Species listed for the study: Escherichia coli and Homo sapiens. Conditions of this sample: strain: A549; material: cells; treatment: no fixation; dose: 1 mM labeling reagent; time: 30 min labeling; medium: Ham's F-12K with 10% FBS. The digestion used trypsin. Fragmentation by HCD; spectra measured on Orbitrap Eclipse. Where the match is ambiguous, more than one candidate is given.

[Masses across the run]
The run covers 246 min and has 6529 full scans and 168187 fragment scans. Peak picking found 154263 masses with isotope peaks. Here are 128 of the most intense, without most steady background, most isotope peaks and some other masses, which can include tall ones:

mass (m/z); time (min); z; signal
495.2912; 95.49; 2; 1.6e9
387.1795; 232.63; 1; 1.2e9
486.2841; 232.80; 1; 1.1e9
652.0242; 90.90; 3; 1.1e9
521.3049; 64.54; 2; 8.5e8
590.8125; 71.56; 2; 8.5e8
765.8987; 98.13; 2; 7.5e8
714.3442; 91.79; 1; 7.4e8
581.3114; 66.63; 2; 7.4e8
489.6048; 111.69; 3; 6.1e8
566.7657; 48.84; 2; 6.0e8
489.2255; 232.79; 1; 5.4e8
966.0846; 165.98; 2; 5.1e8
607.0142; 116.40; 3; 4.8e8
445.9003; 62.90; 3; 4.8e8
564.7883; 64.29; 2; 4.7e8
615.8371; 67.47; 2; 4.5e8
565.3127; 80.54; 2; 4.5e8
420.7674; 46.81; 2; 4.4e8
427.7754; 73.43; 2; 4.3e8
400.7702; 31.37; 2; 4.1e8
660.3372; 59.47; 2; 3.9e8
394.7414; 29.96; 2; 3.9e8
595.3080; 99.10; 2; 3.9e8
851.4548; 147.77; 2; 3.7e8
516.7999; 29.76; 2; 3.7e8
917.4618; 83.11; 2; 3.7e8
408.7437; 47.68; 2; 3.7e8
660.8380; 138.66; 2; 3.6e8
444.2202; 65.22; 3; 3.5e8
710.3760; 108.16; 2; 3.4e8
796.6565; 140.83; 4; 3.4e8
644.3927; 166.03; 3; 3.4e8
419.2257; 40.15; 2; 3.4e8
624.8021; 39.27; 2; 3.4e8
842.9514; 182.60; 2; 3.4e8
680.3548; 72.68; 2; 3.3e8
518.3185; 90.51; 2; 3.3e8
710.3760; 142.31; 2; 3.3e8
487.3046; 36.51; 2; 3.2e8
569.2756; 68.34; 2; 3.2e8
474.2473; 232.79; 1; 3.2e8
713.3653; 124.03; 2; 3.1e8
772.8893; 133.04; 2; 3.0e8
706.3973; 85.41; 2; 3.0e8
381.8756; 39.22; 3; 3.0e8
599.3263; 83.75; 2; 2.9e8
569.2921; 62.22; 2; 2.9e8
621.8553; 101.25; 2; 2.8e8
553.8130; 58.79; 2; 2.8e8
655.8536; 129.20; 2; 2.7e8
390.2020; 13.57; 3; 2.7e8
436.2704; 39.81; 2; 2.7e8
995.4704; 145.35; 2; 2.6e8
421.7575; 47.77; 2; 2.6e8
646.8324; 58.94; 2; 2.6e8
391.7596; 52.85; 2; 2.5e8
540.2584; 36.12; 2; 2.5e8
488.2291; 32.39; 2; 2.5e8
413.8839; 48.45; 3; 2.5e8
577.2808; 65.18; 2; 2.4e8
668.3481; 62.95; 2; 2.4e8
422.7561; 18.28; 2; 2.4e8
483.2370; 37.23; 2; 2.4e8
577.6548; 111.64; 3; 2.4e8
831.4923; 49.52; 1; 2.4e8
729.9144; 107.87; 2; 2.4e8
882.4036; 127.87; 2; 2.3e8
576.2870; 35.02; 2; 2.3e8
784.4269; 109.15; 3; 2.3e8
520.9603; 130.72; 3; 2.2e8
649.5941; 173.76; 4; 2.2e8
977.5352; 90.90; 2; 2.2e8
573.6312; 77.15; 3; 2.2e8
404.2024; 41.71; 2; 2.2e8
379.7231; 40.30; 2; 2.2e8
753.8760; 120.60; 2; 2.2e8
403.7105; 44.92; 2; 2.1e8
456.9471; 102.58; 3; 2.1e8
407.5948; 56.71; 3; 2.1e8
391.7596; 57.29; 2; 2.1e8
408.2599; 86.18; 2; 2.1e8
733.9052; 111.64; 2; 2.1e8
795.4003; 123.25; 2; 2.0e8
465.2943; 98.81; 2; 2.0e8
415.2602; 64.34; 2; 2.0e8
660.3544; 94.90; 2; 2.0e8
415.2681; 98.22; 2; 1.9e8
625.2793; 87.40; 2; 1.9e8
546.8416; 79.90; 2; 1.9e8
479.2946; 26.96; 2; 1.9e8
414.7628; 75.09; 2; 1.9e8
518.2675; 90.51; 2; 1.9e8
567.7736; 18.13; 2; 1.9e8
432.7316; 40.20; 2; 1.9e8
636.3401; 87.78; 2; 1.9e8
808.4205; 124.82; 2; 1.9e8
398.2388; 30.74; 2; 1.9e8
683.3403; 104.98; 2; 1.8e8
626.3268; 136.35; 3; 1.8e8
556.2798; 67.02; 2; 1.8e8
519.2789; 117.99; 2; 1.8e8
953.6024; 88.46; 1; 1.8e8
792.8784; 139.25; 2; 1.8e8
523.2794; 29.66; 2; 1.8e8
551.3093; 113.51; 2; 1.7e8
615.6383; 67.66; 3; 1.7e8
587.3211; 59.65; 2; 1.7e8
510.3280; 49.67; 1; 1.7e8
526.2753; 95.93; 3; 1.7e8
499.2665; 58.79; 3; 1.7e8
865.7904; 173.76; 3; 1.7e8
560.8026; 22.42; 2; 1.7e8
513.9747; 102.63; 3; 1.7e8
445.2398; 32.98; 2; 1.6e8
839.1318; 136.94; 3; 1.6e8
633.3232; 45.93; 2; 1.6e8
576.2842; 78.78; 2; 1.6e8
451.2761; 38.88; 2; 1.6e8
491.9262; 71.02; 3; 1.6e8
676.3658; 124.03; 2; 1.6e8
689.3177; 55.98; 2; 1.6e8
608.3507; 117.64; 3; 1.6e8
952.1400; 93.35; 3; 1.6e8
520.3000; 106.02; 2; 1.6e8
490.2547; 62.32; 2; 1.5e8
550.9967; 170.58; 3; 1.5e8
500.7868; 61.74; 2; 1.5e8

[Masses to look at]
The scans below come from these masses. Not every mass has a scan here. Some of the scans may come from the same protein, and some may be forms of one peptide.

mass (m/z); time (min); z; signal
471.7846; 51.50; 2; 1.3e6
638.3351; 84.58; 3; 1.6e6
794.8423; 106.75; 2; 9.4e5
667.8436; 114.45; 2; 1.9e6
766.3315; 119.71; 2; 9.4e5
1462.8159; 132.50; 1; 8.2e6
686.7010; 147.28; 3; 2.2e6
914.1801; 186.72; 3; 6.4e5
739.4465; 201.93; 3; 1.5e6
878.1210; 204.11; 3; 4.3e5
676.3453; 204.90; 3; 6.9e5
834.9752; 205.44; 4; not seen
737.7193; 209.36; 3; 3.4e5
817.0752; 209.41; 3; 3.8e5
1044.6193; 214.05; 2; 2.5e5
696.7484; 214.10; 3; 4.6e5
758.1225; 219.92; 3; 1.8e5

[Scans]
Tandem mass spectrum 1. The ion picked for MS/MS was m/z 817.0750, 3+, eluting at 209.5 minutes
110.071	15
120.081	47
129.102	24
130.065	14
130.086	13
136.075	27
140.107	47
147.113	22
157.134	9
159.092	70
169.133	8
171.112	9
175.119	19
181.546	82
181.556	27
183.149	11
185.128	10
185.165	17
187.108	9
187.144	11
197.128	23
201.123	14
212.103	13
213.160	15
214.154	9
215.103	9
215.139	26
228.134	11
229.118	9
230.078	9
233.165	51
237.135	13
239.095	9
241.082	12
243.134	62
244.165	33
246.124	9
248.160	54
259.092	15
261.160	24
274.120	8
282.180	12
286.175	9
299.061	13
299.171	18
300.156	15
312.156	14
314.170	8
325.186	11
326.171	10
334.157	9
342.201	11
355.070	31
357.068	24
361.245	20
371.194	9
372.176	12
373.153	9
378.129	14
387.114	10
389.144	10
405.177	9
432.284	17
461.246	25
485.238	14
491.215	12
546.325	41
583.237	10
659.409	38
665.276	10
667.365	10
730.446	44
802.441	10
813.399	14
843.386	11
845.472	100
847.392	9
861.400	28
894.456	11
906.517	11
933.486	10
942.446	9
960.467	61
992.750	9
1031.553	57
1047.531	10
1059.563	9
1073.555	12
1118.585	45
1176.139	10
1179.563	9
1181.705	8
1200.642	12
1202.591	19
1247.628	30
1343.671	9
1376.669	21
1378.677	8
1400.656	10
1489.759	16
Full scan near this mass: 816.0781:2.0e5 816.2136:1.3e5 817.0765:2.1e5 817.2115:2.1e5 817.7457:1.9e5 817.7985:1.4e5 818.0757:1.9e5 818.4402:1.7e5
Ion assignments: 147.113: y1; 248.160: y2; 361.245: y3; 432.284: y4; 546.325: y5; 659.409: y6; 730.446: y7; 845.472: y8; 1031.553: y9; 1118.585: y10; 1247.628: y11; 1376.669: y12; 1489.759: y13; 261.160: b2; 491.215: b4; 665.276: b6; 861.400: b8; 960.467: b9; 1073.555: b10; 1202.591: b11; 129.102: y1-H2O; 130.086: y1-NH3; 843.386: b8-H2O; 1400.656: b13-H2O; 233.165: a2; 157.134: internal-AL-CO; 169.133: internal-PV-CO; 185.128: internal-AL; 185.165: internal-VL-CO; 187.144: internal-IT-CO; 197.128: internal-PV; 213.160: internal-VL; 215.139: internal-IT; 228.134: internal-LN; 241.082: internal-EE-H2O; 243.134: internal-LE; 246.124: internal-SW-CO; 259.092: internal-EE; 274.120: internal-SW; 286.175: internal-AIT; 299.171: internal-ALN; 300.156: internal-DAL; 342.201: internal-VLE; 371.194: internal-SSPV; 372.176: internal-LEE; 373.153: internal-WDA; 378.129: internal-FN(deam)D; 389.144: internal-SWD; 667.365: internal-PVVLEE; 120.081: imm F; 159.092: imm W
Possible sequences: {"LFN(deam)DSSPVVLEESWDALNAITK": "highly likely"}

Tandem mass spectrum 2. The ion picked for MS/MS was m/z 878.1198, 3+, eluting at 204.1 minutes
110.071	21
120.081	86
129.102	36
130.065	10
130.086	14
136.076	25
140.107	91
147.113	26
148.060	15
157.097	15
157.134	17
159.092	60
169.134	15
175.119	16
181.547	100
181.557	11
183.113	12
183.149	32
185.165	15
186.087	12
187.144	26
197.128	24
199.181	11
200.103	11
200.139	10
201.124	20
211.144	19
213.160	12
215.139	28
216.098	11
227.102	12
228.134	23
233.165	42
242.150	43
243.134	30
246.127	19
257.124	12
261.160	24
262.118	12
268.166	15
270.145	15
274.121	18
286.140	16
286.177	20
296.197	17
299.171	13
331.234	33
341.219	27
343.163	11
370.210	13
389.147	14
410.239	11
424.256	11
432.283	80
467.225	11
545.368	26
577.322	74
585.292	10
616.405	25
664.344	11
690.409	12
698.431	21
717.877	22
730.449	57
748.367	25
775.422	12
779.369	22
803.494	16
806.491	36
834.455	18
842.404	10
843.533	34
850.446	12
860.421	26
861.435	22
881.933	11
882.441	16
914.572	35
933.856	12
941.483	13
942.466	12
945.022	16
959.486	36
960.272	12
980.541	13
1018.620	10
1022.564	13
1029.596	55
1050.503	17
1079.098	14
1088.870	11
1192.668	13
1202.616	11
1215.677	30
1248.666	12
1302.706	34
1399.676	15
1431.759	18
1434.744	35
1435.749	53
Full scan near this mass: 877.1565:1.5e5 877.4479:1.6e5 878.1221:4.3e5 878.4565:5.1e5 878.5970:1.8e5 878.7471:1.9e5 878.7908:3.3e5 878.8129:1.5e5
Ion assignments: 147.113: y1; 331.234: y2; 432.283: y3; 545.368: y4; 616.405: y5; 730.449: y6; 843.533: y7; 914.572: y8; 1029.596: y9; 1215.677: y10; 1302.706: y11; 1431.759: y12; 261.160: b2; 860.421: b8; 959.486: b9; 129.102: y1-H2O; 130.086: y1-NH3; 842.404: b8-H2O; 941.483: b9-H2O; 942.466: b9-NH3; 1399.676: b13-H2O; 233.165: a2; 268.166: internal-AIT-H2O; 286.177: internal-AIT; 296.197: internal-PVV; 299.171: internal-ALN; 370.210: internal-ALNA; 389.147: internal-SWD; 120.081: imm F; 159.092: imm W
Possible sequences: {"LFNDSSPVVLEESWDALNAITK(prop)K": "highly likely"}

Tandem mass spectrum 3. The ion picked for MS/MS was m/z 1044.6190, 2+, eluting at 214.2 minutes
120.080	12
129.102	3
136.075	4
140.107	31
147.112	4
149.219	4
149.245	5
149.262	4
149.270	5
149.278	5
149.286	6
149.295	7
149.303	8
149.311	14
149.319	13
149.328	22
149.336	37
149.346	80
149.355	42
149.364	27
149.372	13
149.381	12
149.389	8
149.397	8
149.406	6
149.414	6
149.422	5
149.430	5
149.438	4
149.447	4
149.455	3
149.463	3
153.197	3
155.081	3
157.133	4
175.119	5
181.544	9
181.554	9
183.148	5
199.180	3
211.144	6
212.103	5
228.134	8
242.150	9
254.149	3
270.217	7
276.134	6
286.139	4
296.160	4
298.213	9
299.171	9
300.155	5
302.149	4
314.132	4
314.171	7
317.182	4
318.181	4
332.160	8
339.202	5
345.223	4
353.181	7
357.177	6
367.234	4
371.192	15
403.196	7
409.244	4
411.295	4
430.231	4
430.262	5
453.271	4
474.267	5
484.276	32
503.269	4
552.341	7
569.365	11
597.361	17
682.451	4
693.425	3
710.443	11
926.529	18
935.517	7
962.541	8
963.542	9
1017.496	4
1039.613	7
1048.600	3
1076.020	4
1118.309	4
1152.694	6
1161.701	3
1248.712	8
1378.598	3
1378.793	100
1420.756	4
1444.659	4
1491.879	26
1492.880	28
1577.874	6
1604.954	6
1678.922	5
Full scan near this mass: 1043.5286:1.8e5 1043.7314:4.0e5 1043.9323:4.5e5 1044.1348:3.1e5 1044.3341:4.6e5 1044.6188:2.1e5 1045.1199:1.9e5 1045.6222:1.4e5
Ion assignments: 175.119: y1; 345.223: y3; 474.267: y4; 926.529: y8; 1039.613: y9; 1152.694: y10; 1378.793: y12; 1491.879: y13; 1604.954: y14; 300.155: b3; 484.276: b4; 597.361: b5; 710.443: b6; 569.365: a5; 682.451: a6; 353.181: internal-GEK(prop)-H2O; 371.192: internal-GEK(prop); 411.295: internal-K(prop)IL; 453.271: internal-ILPE; 1492.880: y13+i
Possible sequences: {"LGEK(prop)ILPEIIPILEEGLR": "highly likely"}

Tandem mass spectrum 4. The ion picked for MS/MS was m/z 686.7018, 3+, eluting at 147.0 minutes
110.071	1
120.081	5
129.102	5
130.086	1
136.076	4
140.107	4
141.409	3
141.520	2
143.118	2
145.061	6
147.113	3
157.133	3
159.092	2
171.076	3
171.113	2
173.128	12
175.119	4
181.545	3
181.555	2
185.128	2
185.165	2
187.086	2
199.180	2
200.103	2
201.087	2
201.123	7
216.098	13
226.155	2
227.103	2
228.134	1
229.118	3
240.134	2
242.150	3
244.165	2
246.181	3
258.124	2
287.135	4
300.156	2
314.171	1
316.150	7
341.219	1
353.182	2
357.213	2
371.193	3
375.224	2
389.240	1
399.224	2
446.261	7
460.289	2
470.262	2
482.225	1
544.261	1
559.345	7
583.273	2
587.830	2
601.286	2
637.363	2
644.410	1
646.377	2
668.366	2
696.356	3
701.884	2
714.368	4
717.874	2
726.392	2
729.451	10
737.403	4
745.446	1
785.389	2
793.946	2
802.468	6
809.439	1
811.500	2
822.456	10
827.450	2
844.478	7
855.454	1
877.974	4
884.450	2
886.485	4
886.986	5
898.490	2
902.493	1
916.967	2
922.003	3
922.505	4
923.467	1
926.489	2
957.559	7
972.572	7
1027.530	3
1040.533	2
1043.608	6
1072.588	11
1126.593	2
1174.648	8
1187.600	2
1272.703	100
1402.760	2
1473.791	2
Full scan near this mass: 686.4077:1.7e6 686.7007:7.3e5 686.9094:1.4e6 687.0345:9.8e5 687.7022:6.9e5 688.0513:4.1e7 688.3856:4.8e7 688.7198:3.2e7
Ion assignments: 147.113: y1; 389.240: y3; 646.377: y5; 745.446: y6; 802.468: y7; 972.572: y9; 1043.608: y10; 1174.648: y11; 587.830: y11²⁺; 637.363: y12²⁺; 1402.760: y13; 701.884: y13²⁺; 1473.791: y14; 737.403: y14²⁺; 793.946: y15²⁺; 822.456: y16²⁺; 886.485: y17²⁺; 922.003: y18²⁺; 145.061: b2; 216.098: b3; 287.135: b4; 884.450: b10; 129.102: y1-H2O; 130.086: y1-NH3; 877.974: y17-NH3²⁺; 200.103: internal-GAA; 228.134: internal-GLG; 242.150: internal-GLA; 300.156: internal-AEV; 314.171: internal-LAE; 357.213: internal-VEK; 371.193: internal-GLAE; 399.224: internal-LGVE; 886.986: y17²⁺+i; 922.505: y18²⁺+i
Possible sequences: {"SGAAQGLAEVMAGLGVEKLEK": "almost certain"}

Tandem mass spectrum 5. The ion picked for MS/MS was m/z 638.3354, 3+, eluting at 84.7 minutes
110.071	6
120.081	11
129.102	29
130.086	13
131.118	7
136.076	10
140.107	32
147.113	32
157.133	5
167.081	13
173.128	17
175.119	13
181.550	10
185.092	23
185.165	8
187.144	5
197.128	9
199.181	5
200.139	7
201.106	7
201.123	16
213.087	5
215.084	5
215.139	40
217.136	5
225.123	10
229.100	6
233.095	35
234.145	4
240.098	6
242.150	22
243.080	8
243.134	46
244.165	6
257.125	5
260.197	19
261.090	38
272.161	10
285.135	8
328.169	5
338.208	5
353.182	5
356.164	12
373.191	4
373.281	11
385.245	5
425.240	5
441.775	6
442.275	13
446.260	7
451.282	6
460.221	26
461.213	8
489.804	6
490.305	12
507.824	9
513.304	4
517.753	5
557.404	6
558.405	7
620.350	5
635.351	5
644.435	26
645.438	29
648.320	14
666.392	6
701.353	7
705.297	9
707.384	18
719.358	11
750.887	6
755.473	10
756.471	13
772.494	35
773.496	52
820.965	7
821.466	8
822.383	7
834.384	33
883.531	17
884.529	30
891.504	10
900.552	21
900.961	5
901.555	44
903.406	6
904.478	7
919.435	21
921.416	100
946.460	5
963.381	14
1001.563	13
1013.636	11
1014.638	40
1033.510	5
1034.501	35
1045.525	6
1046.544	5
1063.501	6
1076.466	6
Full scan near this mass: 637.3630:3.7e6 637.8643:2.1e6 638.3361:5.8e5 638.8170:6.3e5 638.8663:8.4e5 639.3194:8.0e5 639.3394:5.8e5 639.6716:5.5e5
Ion assignments: 147.113: y1; 234.145: y2; 946.460: y8; 1045.525: y9; 701.353: y12²⁺; 750.887: y13²⁺; 129.102: y1-H2O; 130.086: y1-NH3; 201.123: a2; 385.245: a3
Possible sequences: {"IDK(prop)VNEIVETNRPDSK": "about even"}

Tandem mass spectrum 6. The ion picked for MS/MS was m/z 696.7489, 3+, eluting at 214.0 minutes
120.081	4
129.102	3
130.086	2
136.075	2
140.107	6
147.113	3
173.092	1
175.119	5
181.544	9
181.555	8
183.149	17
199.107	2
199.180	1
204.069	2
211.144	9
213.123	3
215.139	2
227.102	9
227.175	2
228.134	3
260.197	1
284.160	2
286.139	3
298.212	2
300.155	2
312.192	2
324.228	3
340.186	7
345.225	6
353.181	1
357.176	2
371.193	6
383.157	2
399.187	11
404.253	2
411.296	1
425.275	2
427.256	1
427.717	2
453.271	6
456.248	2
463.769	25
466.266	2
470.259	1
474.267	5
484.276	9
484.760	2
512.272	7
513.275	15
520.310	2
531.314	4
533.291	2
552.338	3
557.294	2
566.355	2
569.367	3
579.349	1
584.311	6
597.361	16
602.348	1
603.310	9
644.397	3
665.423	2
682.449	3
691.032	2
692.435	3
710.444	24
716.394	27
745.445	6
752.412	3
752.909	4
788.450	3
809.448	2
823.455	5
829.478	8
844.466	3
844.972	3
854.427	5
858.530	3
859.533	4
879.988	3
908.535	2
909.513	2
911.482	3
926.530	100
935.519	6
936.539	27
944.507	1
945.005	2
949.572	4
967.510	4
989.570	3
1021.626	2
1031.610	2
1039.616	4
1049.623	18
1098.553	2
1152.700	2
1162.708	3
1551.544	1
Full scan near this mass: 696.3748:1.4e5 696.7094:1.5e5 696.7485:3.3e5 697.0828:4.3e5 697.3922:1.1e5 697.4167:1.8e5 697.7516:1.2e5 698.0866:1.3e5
The same neutral mass as scan 3, at another charge and at about the same time. The peaks in common include that scan's b5, b6, y1, y3, y4, y8, y9 and y10.
Ion assignments: 175.119: y1; 345.225: y3; 474.267: y4; 603.310: y5; 716.394: y6; 829.478: y7; 926.530: y8; 463.769: y8²⁺; 1039.616: y9; 520.310: y9²⁺; 1152.700: y10; 300.155: b3; 484.276: b4; 597.361: b5; 710.444: b6; 404.253: b7²⁺; 936.539: b8; 1049.623: b9; 1162.708: b10; 909.513: y8-NH3; 466.266: b4-H2O; 579.349: b5-H2O; 692.435: b6-H2O; 1031.610: b9-H2O; 569.367: a5; 682.449: a6; 1021.626: a9; 183.149: internal-LP-CO; 199.107: internal-PE-CO; 199.180: internal-IL-CO; 211.144: internal-LP; 227.102: internal-PE; 227.175: internal-IL; 298.212: internal-K(prop)I; 324.228: internal-ILP; 340.186: internal-LPE; 353.181: internal-GEK(prop)-H2O; 371.193: internal-GEK(prop); 411.296: internal-K(prop)IL; 427.256: internal-EK(prop)I; 453.271: internal-ILPE
Possible sequences: {"LGEK(prop)ILPEIIPILEEGLR": "highly likely"}

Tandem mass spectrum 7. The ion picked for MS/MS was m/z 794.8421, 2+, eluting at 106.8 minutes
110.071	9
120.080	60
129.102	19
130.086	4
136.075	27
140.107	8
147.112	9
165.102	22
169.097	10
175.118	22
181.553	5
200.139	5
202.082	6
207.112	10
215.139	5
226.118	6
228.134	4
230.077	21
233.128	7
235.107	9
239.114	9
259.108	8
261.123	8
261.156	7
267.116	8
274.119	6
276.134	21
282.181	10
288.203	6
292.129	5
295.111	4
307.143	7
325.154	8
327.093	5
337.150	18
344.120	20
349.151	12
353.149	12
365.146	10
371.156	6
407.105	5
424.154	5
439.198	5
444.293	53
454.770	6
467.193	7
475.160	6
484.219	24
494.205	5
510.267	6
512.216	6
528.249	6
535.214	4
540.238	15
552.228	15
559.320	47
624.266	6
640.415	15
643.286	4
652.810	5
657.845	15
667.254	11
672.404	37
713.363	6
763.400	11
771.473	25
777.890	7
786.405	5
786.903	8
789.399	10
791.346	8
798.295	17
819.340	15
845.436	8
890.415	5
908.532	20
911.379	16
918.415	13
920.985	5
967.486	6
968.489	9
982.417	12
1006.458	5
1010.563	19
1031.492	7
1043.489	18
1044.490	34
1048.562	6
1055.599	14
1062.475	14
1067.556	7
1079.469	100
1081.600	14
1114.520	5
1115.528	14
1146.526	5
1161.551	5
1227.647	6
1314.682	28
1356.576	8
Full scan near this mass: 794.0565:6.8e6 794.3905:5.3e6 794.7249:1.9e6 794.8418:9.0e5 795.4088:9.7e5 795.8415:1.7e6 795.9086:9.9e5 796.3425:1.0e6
Ion assignments: 147.112: y1; 307.143: y2; 1043.489: y8; 1114.520: y9; 230.077: b2; 344.120: b3; 475.160: b4; 129.102: y1-H2O; 130.086: y1-NH3; 327.093: b3-NH3; 202.082: a2; 136.075: imm Y
Possible sequences: {"DNNMAPYYEALC(cam)K": "highly likely"}
Probable co-eluting peptide: FSGGYPALMDC(cam)MNK, 2+, precursor 795.84. Ions: 235.107: b2; 261.156: y2; 292.129: b3; 349.151: b4; 512.216: b5; 552.228: y4; 667.254: y5; 798.295: y6; 911.379: y7; 982.417: y8; 1079.469: y9; 1356.576: y12

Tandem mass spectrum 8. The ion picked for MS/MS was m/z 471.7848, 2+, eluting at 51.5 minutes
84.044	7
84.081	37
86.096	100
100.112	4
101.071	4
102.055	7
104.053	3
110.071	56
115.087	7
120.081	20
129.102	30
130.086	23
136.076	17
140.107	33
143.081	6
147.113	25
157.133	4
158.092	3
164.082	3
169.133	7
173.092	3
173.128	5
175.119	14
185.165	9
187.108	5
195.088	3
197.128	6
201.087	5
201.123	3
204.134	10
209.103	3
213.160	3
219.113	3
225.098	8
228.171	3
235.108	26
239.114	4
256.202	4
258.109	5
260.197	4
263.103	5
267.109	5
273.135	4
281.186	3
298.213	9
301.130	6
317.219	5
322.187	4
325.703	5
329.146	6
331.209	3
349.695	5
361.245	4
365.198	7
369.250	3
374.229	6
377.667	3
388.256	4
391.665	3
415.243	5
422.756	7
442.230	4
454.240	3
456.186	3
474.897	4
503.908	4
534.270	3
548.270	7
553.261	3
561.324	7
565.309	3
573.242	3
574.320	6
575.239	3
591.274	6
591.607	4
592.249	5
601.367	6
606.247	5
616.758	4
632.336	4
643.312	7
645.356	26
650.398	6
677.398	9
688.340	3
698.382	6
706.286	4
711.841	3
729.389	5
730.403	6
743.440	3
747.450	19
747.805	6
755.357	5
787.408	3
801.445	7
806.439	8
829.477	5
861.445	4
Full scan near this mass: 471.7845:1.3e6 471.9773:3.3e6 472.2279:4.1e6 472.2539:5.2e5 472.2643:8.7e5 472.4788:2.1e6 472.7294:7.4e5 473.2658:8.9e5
Ion assignments: 147.113: y1; 204.134: y2; 317.219: y3; 388.256: y4; 574.320: y6; 645.356: y7; 829.477: y8; 415.243: y8²⁺; 298.213: b2; 369.250: b3; 129.102: y1-H2O; 130.086: y1-NH3; 187.108: y2-NH3; 281.186: b2-NH3; 258.109: internal-AAD; 329.146: internal-AADA; 442.230: internal-K(prop)AAD; 84.081: imm K-NH3; 86.096: imm L/I
Possible sequences: {"LK(prop)AADALGK": "highly likely"}

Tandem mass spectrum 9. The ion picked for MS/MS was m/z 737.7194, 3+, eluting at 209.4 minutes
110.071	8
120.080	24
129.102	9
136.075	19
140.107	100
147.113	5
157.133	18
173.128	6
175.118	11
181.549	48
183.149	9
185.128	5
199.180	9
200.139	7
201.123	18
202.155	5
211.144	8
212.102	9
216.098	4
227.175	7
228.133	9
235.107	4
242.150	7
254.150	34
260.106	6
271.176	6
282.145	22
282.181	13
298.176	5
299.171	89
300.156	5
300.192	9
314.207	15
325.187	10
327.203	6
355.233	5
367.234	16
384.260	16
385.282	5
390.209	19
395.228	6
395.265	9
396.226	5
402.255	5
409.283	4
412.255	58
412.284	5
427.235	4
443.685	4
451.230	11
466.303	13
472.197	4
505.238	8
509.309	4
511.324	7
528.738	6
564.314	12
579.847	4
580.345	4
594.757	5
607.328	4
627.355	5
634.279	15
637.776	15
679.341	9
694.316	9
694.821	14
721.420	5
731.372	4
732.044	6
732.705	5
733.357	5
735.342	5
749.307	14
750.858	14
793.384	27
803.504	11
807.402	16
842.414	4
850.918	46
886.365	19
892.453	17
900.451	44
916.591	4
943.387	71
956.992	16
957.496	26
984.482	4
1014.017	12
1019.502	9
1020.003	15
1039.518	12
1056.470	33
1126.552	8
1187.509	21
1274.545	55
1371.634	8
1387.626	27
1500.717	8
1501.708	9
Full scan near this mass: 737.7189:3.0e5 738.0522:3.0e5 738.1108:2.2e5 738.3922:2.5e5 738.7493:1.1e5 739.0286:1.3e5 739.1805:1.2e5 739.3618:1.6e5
Ion assignments: 175.118: y1; 390.209: y3; 505.238: y4; 634.279: y5; 749.307: y6; 886.365: y7; 443.685: y7²⁺; 943.387: y8; 472.197: y8²⁺; 1056.470: y9; 528.738: y9²⁺; 1187.509: y10; 1274.545: y11; 637.776: y11²⁺; 1387.626: y12; 694.316: y12²⁺; 1500.717: y13; 750.858: y13²⁺; 807.402: y14²⁺; 850.918: y15²⁺; 900.451: y16²⁺; 956.992: y17²⁺; 1014.017: y18²⁺; 299.171: b2; 412.255: b3; 511.324: b4; 282.145: b2-NH3; 395.228: b3-NH3; 580.345: b5-H2O; 157.133: a1; 271.176: a2; 384.260: a3; 732.044: parent-NH3³⁺; 173.128: internal-SL-CO; 199.180: internal-LL-CO; 200.139: internal-NI-CO; 201.123: internal-SL; 216.098: internal-NT; 227.175: internal-LL; 228.133: internal-NI; 282.181: internal-IVS-H2O; 300.192: internal-IVS; 314.207: internal-SLL; 327.203: internal-NIV; 110.071: imm H; 694.821: y12²⁺+i; 957.496: y17²⁺+i; 1501.708: y13+i
Possible sequences: {"K(prop)NIVSLLLSMLGHDEDNTR": "highly likely"}

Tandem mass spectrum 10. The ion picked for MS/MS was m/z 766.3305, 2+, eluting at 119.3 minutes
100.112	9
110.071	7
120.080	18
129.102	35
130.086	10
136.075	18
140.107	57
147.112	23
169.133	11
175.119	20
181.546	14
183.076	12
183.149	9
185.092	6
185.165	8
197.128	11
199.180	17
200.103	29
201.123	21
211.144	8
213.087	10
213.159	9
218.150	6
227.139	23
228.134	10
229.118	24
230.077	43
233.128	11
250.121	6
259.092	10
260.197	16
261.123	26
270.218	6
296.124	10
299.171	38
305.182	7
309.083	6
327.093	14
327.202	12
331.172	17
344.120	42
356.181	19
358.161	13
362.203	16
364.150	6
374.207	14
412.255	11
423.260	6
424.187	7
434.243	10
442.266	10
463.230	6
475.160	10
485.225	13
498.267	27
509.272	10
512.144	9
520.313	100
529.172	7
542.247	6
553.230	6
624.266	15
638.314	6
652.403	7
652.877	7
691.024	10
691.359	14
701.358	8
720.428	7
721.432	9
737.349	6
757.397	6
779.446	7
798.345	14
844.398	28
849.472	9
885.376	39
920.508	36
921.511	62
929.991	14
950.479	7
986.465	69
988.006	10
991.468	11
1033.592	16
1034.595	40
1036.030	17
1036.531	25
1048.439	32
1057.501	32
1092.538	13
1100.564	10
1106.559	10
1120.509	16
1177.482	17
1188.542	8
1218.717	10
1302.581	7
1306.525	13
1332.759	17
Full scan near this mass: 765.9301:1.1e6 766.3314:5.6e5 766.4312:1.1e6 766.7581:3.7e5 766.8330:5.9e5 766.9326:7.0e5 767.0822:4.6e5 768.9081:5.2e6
Relative to scan 7, the neutral mass is about 57.02 Da lighter. Recurring here: that scan's b2, b3, b4 and y1. Moved by the same mass: that scan's y2 to 250.121, y8 to 986.465, y9 to 1057.501.
Ion assignments: 147.112: y1; 250.121: y2; 434.243: y4; 986.465: y8; 1057.501: y9; 1188.542: y10; 1302.581: y11; 230.077: b2; 344.120: b3; 475.160: b4; 129.102: y1-H2O; 130.086: y1-NH3; 485.225: y8-NH3²⁺; 327.093: b3-NH3; 529.172: b5-NH3; 136.075: imm Y
Possible sequences: {"DNNMAPYYEALCK": "almost certain"}

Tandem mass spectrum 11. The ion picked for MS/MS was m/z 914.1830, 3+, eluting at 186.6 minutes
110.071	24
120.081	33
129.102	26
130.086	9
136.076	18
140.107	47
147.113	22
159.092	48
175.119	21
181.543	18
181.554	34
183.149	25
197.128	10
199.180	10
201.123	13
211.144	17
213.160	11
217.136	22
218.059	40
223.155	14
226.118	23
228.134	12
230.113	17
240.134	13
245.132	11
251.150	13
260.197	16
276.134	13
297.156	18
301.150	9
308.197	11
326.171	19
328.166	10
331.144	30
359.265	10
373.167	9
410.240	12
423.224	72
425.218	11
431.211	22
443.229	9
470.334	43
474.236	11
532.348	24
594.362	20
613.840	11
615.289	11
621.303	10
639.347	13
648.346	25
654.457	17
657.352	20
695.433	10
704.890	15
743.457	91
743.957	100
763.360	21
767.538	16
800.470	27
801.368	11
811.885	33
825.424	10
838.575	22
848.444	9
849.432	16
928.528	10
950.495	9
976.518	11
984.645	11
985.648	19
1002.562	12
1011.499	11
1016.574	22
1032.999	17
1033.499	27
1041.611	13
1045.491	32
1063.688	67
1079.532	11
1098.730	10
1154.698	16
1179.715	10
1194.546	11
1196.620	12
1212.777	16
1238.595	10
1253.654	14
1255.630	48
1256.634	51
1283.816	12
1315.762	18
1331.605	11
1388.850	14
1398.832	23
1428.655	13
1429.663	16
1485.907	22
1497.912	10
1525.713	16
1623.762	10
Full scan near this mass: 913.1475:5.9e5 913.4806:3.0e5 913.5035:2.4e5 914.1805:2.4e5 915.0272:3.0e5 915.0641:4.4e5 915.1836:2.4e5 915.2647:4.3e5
Ion assignments: 147.113: y1; 260.197: y2; 470.334: y4; 654.457: y5; 767.538: y6; 838.575: y7; 1063.688: y9; 532.348: y9²⁺; 1388.850: y12; 1485.907: y13; 743.457: y13²⁺; 245.132: b2; 431.211: b3; 1045.491: b8; 1255.630: b10; 129.102: y1-H2O; 130.086: y1-NH3; 1238.595: b10-NH3; 217.136: a2; 297.156: internal-PQA; 308.197: internal-PLP; 326.171: internal-DPL; 410.240: internal-PQAI; 423.224: internal-DPLP; 594.362: internal-PQAIK(prop); 159.092: imm W; 743.957: y13²⁺+i; 1256.634: b10+i
Possible sequences: {"MIWWANKDPLPPLDPQAIK(prop)PILK": "highly likely"}

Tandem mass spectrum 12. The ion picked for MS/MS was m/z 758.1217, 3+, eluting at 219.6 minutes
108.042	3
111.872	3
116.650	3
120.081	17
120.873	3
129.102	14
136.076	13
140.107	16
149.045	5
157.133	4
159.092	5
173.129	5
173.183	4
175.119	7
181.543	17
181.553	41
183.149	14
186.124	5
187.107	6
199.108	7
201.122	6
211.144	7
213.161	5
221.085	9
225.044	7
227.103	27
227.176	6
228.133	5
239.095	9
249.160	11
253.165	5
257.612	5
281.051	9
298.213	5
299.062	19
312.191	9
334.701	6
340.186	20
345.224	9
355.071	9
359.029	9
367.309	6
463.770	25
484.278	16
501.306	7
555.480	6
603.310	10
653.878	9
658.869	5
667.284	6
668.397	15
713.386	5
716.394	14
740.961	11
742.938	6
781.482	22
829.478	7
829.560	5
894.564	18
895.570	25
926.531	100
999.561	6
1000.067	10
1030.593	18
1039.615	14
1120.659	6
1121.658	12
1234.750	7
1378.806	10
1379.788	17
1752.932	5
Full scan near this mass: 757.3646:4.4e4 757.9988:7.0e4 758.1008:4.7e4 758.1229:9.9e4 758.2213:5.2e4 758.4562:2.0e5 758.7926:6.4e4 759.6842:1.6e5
Compared with scan 6, this peptide measures about 184.12 Da heavier. Recurring here: that scan's y1, y3, y5, y6, y7, y8, y8²⁺ and y9. Shifted by that mass: that scan's b3 to 484.278 (b4 here), b4 to 668.397 (b5 here), b5 to 781.482 (b6 here), b6 to 894.564 (b7 here), b8 to 1120.659 (b9 here).
Ion assignments: 175.119: y1; 345.224: y3; 603.310: y5; 716.394: y6; 829.478: y7; 926.531: y8; 463.770: y8²⁺; 1039.615: y9; 1378.806: y12; 298.213: b2; 484.278: b4; 668.397: b5; 334.701: b5²⁺; 781.482: b6; 894.564: b7; 1120.659: b9; 157.133: a1; 340.186: internal-LPE
Possible sequences: {"K(prop)LGEK(prop)ILPEIIPILEEGLR": "more likely than not"}

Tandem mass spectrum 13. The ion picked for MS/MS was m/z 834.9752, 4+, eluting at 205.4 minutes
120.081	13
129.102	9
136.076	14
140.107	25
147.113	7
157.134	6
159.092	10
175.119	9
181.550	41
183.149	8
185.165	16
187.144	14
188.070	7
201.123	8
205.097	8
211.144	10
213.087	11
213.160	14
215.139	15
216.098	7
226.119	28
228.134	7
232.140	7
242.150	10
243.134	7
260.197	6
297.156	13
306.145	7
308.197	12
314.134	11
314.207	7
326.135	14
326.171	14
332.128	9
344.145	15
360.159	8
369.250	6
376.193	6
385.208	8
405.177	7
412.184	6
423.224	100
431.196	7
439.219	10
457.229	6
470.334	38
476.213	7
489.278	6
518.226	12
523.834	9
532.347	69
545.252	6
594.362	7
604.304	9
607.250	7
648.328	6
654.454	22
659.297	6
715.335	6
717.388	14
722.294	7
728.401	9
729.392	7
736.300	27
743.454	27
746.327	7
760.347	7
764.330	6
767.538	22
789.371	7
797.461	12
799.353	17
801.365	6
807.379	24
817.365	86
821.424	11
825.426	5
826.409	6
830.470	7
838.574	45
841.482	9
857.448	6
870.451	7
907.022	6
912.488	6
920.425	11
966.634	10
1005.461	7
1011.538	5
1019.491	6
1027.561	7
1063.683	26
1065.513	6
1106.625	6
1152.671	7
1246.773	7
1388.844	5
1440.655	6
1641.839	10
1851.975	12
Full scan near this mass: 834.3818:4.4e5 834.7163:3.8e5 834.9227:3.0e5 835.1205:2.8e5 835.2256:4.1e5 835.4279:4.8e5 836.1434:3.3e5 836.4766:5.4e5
Against scan 11, the neutral mass is about 596.34 Da heavier. Recurring here: scan 11's y4, y5, y6, y7, y9, y9²⁺, y12 and y13²⁺. Shifted by that mass: scan 11's b2 to 841.482 (b7 here), b3 to 1027.561 (b8 here), b8 to 1641.839 (b13 here), b10 to 1851.975 (b15 here).
Ion assignments: 147.113: y1; 260.197: y2; 187.144: y3²⁺; 470.334: y4; 654.454: y5; 767.538: y6; 838.574: y7; 966.634: y8; 1063.683: y9; 532.347: y9²⁺; 1388.844: y12; 743.454: y13²⁺; 213.160: b2; 728.401: b6; 841.482: b7; 1027.561: b8; 1641.839: b13; 821.424: b13²⁺; 1851.975: b15; 857.448: b22³⁺; 129.102: y1-H2O; 523.834: y9-NH3²⁺; 185.165: a2; 830.470: parent-H2O⁴⁺; 297.156: internal-PQA; 308.197: internal-PLP; 326.171: internal-DPL; 369.250: internal-AIK(prop); 385.208: internal-AEK(prop); 412.184: internal-DPQA; 423.224: internal-DPLP; 594.362: internal-PQAIK(prop); 159.092: imm W
Possible sequences: {"LVAEK(prop)MIWWANKDPLPPLDPQAIK(prop)PILK": "more likely than not"}

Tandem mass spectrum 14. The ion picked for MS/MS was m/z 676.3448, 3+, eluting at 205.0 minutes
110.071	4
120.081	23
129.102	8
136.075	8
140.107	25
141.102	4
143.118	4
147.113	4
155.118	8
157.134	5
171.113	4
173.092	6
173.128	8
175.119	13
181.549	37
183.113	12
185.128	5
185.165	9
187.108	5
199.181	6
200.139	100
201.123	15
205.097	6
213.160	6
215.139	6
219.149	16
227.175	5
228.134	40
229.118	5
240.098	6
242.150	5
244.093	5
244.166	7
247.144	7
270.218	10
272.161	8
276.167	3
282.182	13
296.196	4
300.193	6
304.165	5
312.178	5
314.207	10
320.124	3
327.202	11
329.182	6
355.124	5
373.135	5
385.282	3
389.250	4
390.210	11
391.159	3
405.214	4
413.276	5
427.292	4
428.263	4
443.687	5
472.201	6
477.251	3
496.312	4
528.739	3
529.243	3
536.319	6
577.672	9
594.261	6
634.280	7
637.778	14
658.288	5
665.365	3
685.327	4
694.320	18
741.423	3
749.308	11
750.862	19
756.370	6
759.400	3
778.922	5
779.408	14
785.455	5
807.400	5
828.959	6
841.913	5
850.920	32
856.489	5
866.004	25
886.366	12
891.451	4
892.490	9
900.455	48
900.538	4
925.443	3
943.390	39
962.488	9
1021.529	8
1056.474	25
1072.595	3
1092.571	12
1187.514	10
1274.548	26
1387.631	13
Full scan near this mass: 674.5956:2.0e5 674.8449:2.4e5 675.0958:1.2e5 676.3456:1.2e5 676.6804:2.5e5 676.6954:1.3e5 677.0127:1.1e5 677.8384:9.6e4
Compared with scan 9, this peptide measures about 184.12 Da lighter. Shared peaks include that scan's y11, y11²⁺, y12, y12²⁺, y13²⁺, y14²⁺, y15²⁺ and y16²⁺. Shifted by that mass: that scan's b3 to 228.134 (b2 here), b4 to 327.202 (b3 here).
Ion assignments: 175.119: y1; 276.167: y2; 390.210: y3; 634.280: y5; 749.308: y6; 886.366: y7; 443.687: y7²⁺; 943.390: y8; 472.201: y8²⁺; 1056.474: y9; 528.739: y9²⁺; 1187.514: y10; 594.261: y10²⁺; 1274.548: y11; 637.778: y11²⁺; 1387.631: y12; 694.320: y12²⁺; 750.862: y13²⁺; 807.400: y14²⁺; 850.920: y15²⁺; 900.455: y16²⁺; 228.134: b2; 327.202: b3; 841.913: y15-H2O²⁺; 891.451: y16-H2O²⁺; 200.139: a2; 143.118: internal-LG-CO; 171.113: internal-LG; 173.128: internal-SL-CO; 183.113: internal-SL-H2O; 185.165: internal-IV-CO; 187.108: internal-VS; 199.181: internal-LL-CO; 201.123: internal-SL; 213.160: internal-IV; 227.175: internal-LL; 282.182: internal-IVS-H2O; 296.196: internal-SLL-H2O; 300.193: internal-IVS; 314.207: internal-SLL; 413.276: internal-IVSL; 427.292: internal-SLLL; 110.071: imm H; 529.243: y9²⁺+i
Possible sequences: {"NIVSLLLSMLGHDEDNTR": "almost certain"}

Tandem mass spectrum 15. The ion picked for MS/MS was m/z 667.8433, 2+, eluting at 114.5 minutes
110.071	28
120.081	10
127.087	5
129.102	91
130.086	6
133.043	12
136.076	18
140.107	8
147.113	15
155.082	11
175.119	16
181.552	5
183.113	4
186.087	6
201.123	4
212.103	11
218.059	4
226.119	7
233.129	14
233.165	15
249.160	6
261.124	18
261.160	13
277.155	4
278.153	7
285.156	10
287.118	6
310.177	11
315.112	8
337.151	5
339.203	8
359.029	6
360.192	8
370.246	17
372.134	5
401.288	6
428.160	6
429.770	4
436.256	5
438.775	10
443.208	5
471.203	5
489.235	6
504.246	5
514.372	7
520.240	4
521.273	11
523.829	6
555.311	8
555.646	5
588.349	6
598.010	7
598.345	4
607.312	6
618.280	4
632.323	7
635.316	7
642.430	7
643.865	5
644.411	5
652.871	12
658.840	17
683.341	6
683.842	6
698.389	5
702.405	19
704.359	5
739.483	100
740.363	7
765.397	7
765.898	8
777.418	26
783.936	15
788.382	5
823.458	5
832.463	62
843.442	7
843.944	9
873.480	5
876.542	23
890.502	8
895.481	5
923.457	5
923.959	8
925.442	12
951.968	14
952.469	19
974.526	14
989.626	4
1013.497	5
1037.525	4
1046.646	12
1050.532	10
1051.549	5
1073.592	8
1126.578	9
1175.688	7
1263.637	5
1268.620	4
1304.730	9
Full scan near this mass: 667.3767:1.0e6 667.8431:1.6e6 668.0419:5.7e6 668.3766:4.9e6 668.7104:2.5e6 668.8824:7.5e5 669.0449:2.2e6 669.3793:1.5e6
Ion assignments: 147.113: y1; 278.153: y2; 607.312: y5; 777.418: y7; 890.502: y8; 1050.532: y9; 186.087: b2; 285.156: b3; 129.102: y1-H2O; 130.086: y1-NH3; 261.124: y2-NH3; 873.480: y8-NH3; 428.160: b4-NH3; 658.840: parent-H2O²⁺; 133.043: imm C(cam)
Possible sequences: {"QGVC(cam)IGLSEIMK": "highly likely"}

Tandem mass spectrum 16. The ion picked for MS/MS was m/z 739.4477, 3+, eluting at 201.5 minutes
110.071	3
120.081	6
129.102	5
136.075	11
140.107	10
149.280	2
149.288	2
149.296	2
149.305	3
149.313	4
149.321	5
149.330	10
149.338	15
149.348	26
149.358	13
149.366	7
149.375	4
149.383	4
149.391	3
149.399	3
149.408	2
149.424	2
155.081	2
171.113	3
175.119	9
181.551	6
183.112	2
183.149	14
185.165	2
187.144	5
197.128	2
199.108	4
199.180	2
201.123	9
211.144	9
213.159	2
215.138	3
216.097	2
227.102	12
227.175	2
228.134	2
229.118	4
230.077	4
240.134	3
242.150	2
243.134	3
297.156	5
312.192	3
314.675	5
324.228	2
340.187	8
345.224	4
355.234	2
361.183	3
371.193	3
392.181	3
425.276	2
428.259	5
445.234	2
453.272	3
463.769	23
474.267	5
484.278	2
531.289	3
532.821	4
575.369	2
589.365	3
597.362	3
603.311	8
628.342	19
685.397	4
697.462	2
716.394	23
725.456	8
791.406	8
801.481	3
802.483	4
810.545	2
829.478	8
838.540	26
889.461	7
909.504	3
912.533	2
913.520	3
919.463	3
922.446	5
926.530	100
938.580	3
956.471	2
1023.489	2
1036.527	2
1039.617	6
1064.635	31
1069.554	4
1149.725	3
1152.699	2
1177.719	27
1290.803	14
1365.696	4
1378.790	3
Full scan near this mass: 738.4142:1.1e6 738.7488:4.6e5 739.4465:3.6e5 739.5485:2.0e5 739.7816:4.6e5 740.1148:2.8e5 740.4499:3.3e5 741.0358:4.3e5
Against scan 6, this peptide measures about 128.10 Da heavier. The peaks in common include scan 6's y4, y5, y6, y7, y8, y8²⁺, y9 and y10. Moved by the same mass: scan 6's b5 to 725.456 (b6 here), b6 to 838.540 (b7 here), b8 to 1064.635 (b9 here), b9 to 1177.719 (b10 here), b10 to 1290.803 (b11 here).
Ion assignments: 175.119: y1; 345.224: y3; 474.267: y4; 603.311: y5; 716.394: y6; 829.478: y7; 926.530: y8; 463.769: y8²⁺; 1039.617: y9; 1152.699: y10; 1378.790: y12; 355.234: b3; 484.278: b4; 725.456: b6; 838.540: b7; 1064.635: b9; 532.821: b9²⁺; 1177.719: b10; 589.365: b10²⁺; 1290.803: b11; 909.504: y8-NH3; 697.462: a6; 810.545: a7; 1149.725: a10; 171.113: internal-LG; 183.149: internal-LP-CO; 199.108: internal-PE-CO; 199.180: internal-IL-CO; 211.144: internal-LP; 215.138: internal-EI-CO; 227.102: internal-PE; 227.175: internal-IL; 243.134: internal-EI; 324.228: internal-ILP; 340.187: internal-LPE; 453.272: internal-ILPE
Possible sequences: {"K(prop)LGEKILPEIIPILEEGLR": "more likely than not", "KLGEK(prop)ILPEIIPILEEGLR": "less likely"}
The doubt is over which residue is modified.

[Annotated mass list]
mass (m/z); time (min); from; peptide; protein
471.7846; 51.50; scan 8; LK(prop)AADALGK; GCN1
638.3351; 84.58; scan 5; IDK(prop)VNEIVETNRPDSK (only a guess); PSMD6, if the peptide is right
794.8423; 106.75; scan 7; DNNMAPYYEALC(cam)K; PSMD6
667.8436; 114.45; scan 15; QGVC(cam)IGLSEIMK; GCN1
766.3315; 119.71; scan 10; DNNMAPYYEALCK; PSMD6
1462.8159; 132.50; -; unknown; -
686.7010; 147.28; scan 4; SGAAQGLAEVMAGLGVEKLEK; GCN1
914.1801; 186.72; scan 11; MIWWANKDPLPPLDPQAIK(prop)PILK; GCN1
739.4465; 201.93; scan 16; K(prop)LGEKILPEIIPILEEGLR (site uncertain); GCN1
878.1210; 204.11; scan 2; LFNDSSPVVLEESWDALNAITK(prop)K; GCN1
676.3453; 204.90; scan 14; NIVSLLLSMLGHDEDNTR; GCN1
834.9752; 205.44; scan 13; LVAEK(prop)MIWWANKDPLPPLDPQAIK(prop)PILK (uncertain); GCN1, if the peptide is right
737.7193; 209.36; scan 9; K(prop)NIVSLLLSMLGHDEDNTR; GCN1
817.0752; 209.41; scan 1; LFN(deam)DSSPVVLEESWDALNAITK; GCN1
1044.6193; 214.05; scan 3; LGEK(prop)ILPEIIPILEEGLR; GCN1
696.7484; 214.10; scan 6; LGEK(prop)ILPEIIPILEEGLR; GCN1
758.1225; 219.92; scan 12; K(prop)LGEK(prop)ILPEIIPILEEGLR (uncertain); GCN1, if the peptide is right

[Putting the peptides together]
- Scans 1, 2, 3, 4, 6, 8, 9, 11, 14, 15 and 16: 10 peptides of Stalled ribosome sensor GCN1 (GCN1, Q92616). These scans cover residues 1714-1734, 1955-1973, 1981-1992, 2200-2222, 2365-2373, 2425-2443 and 2573-2595 of its 2671 residues. Scans 12 and 13 may belong here too.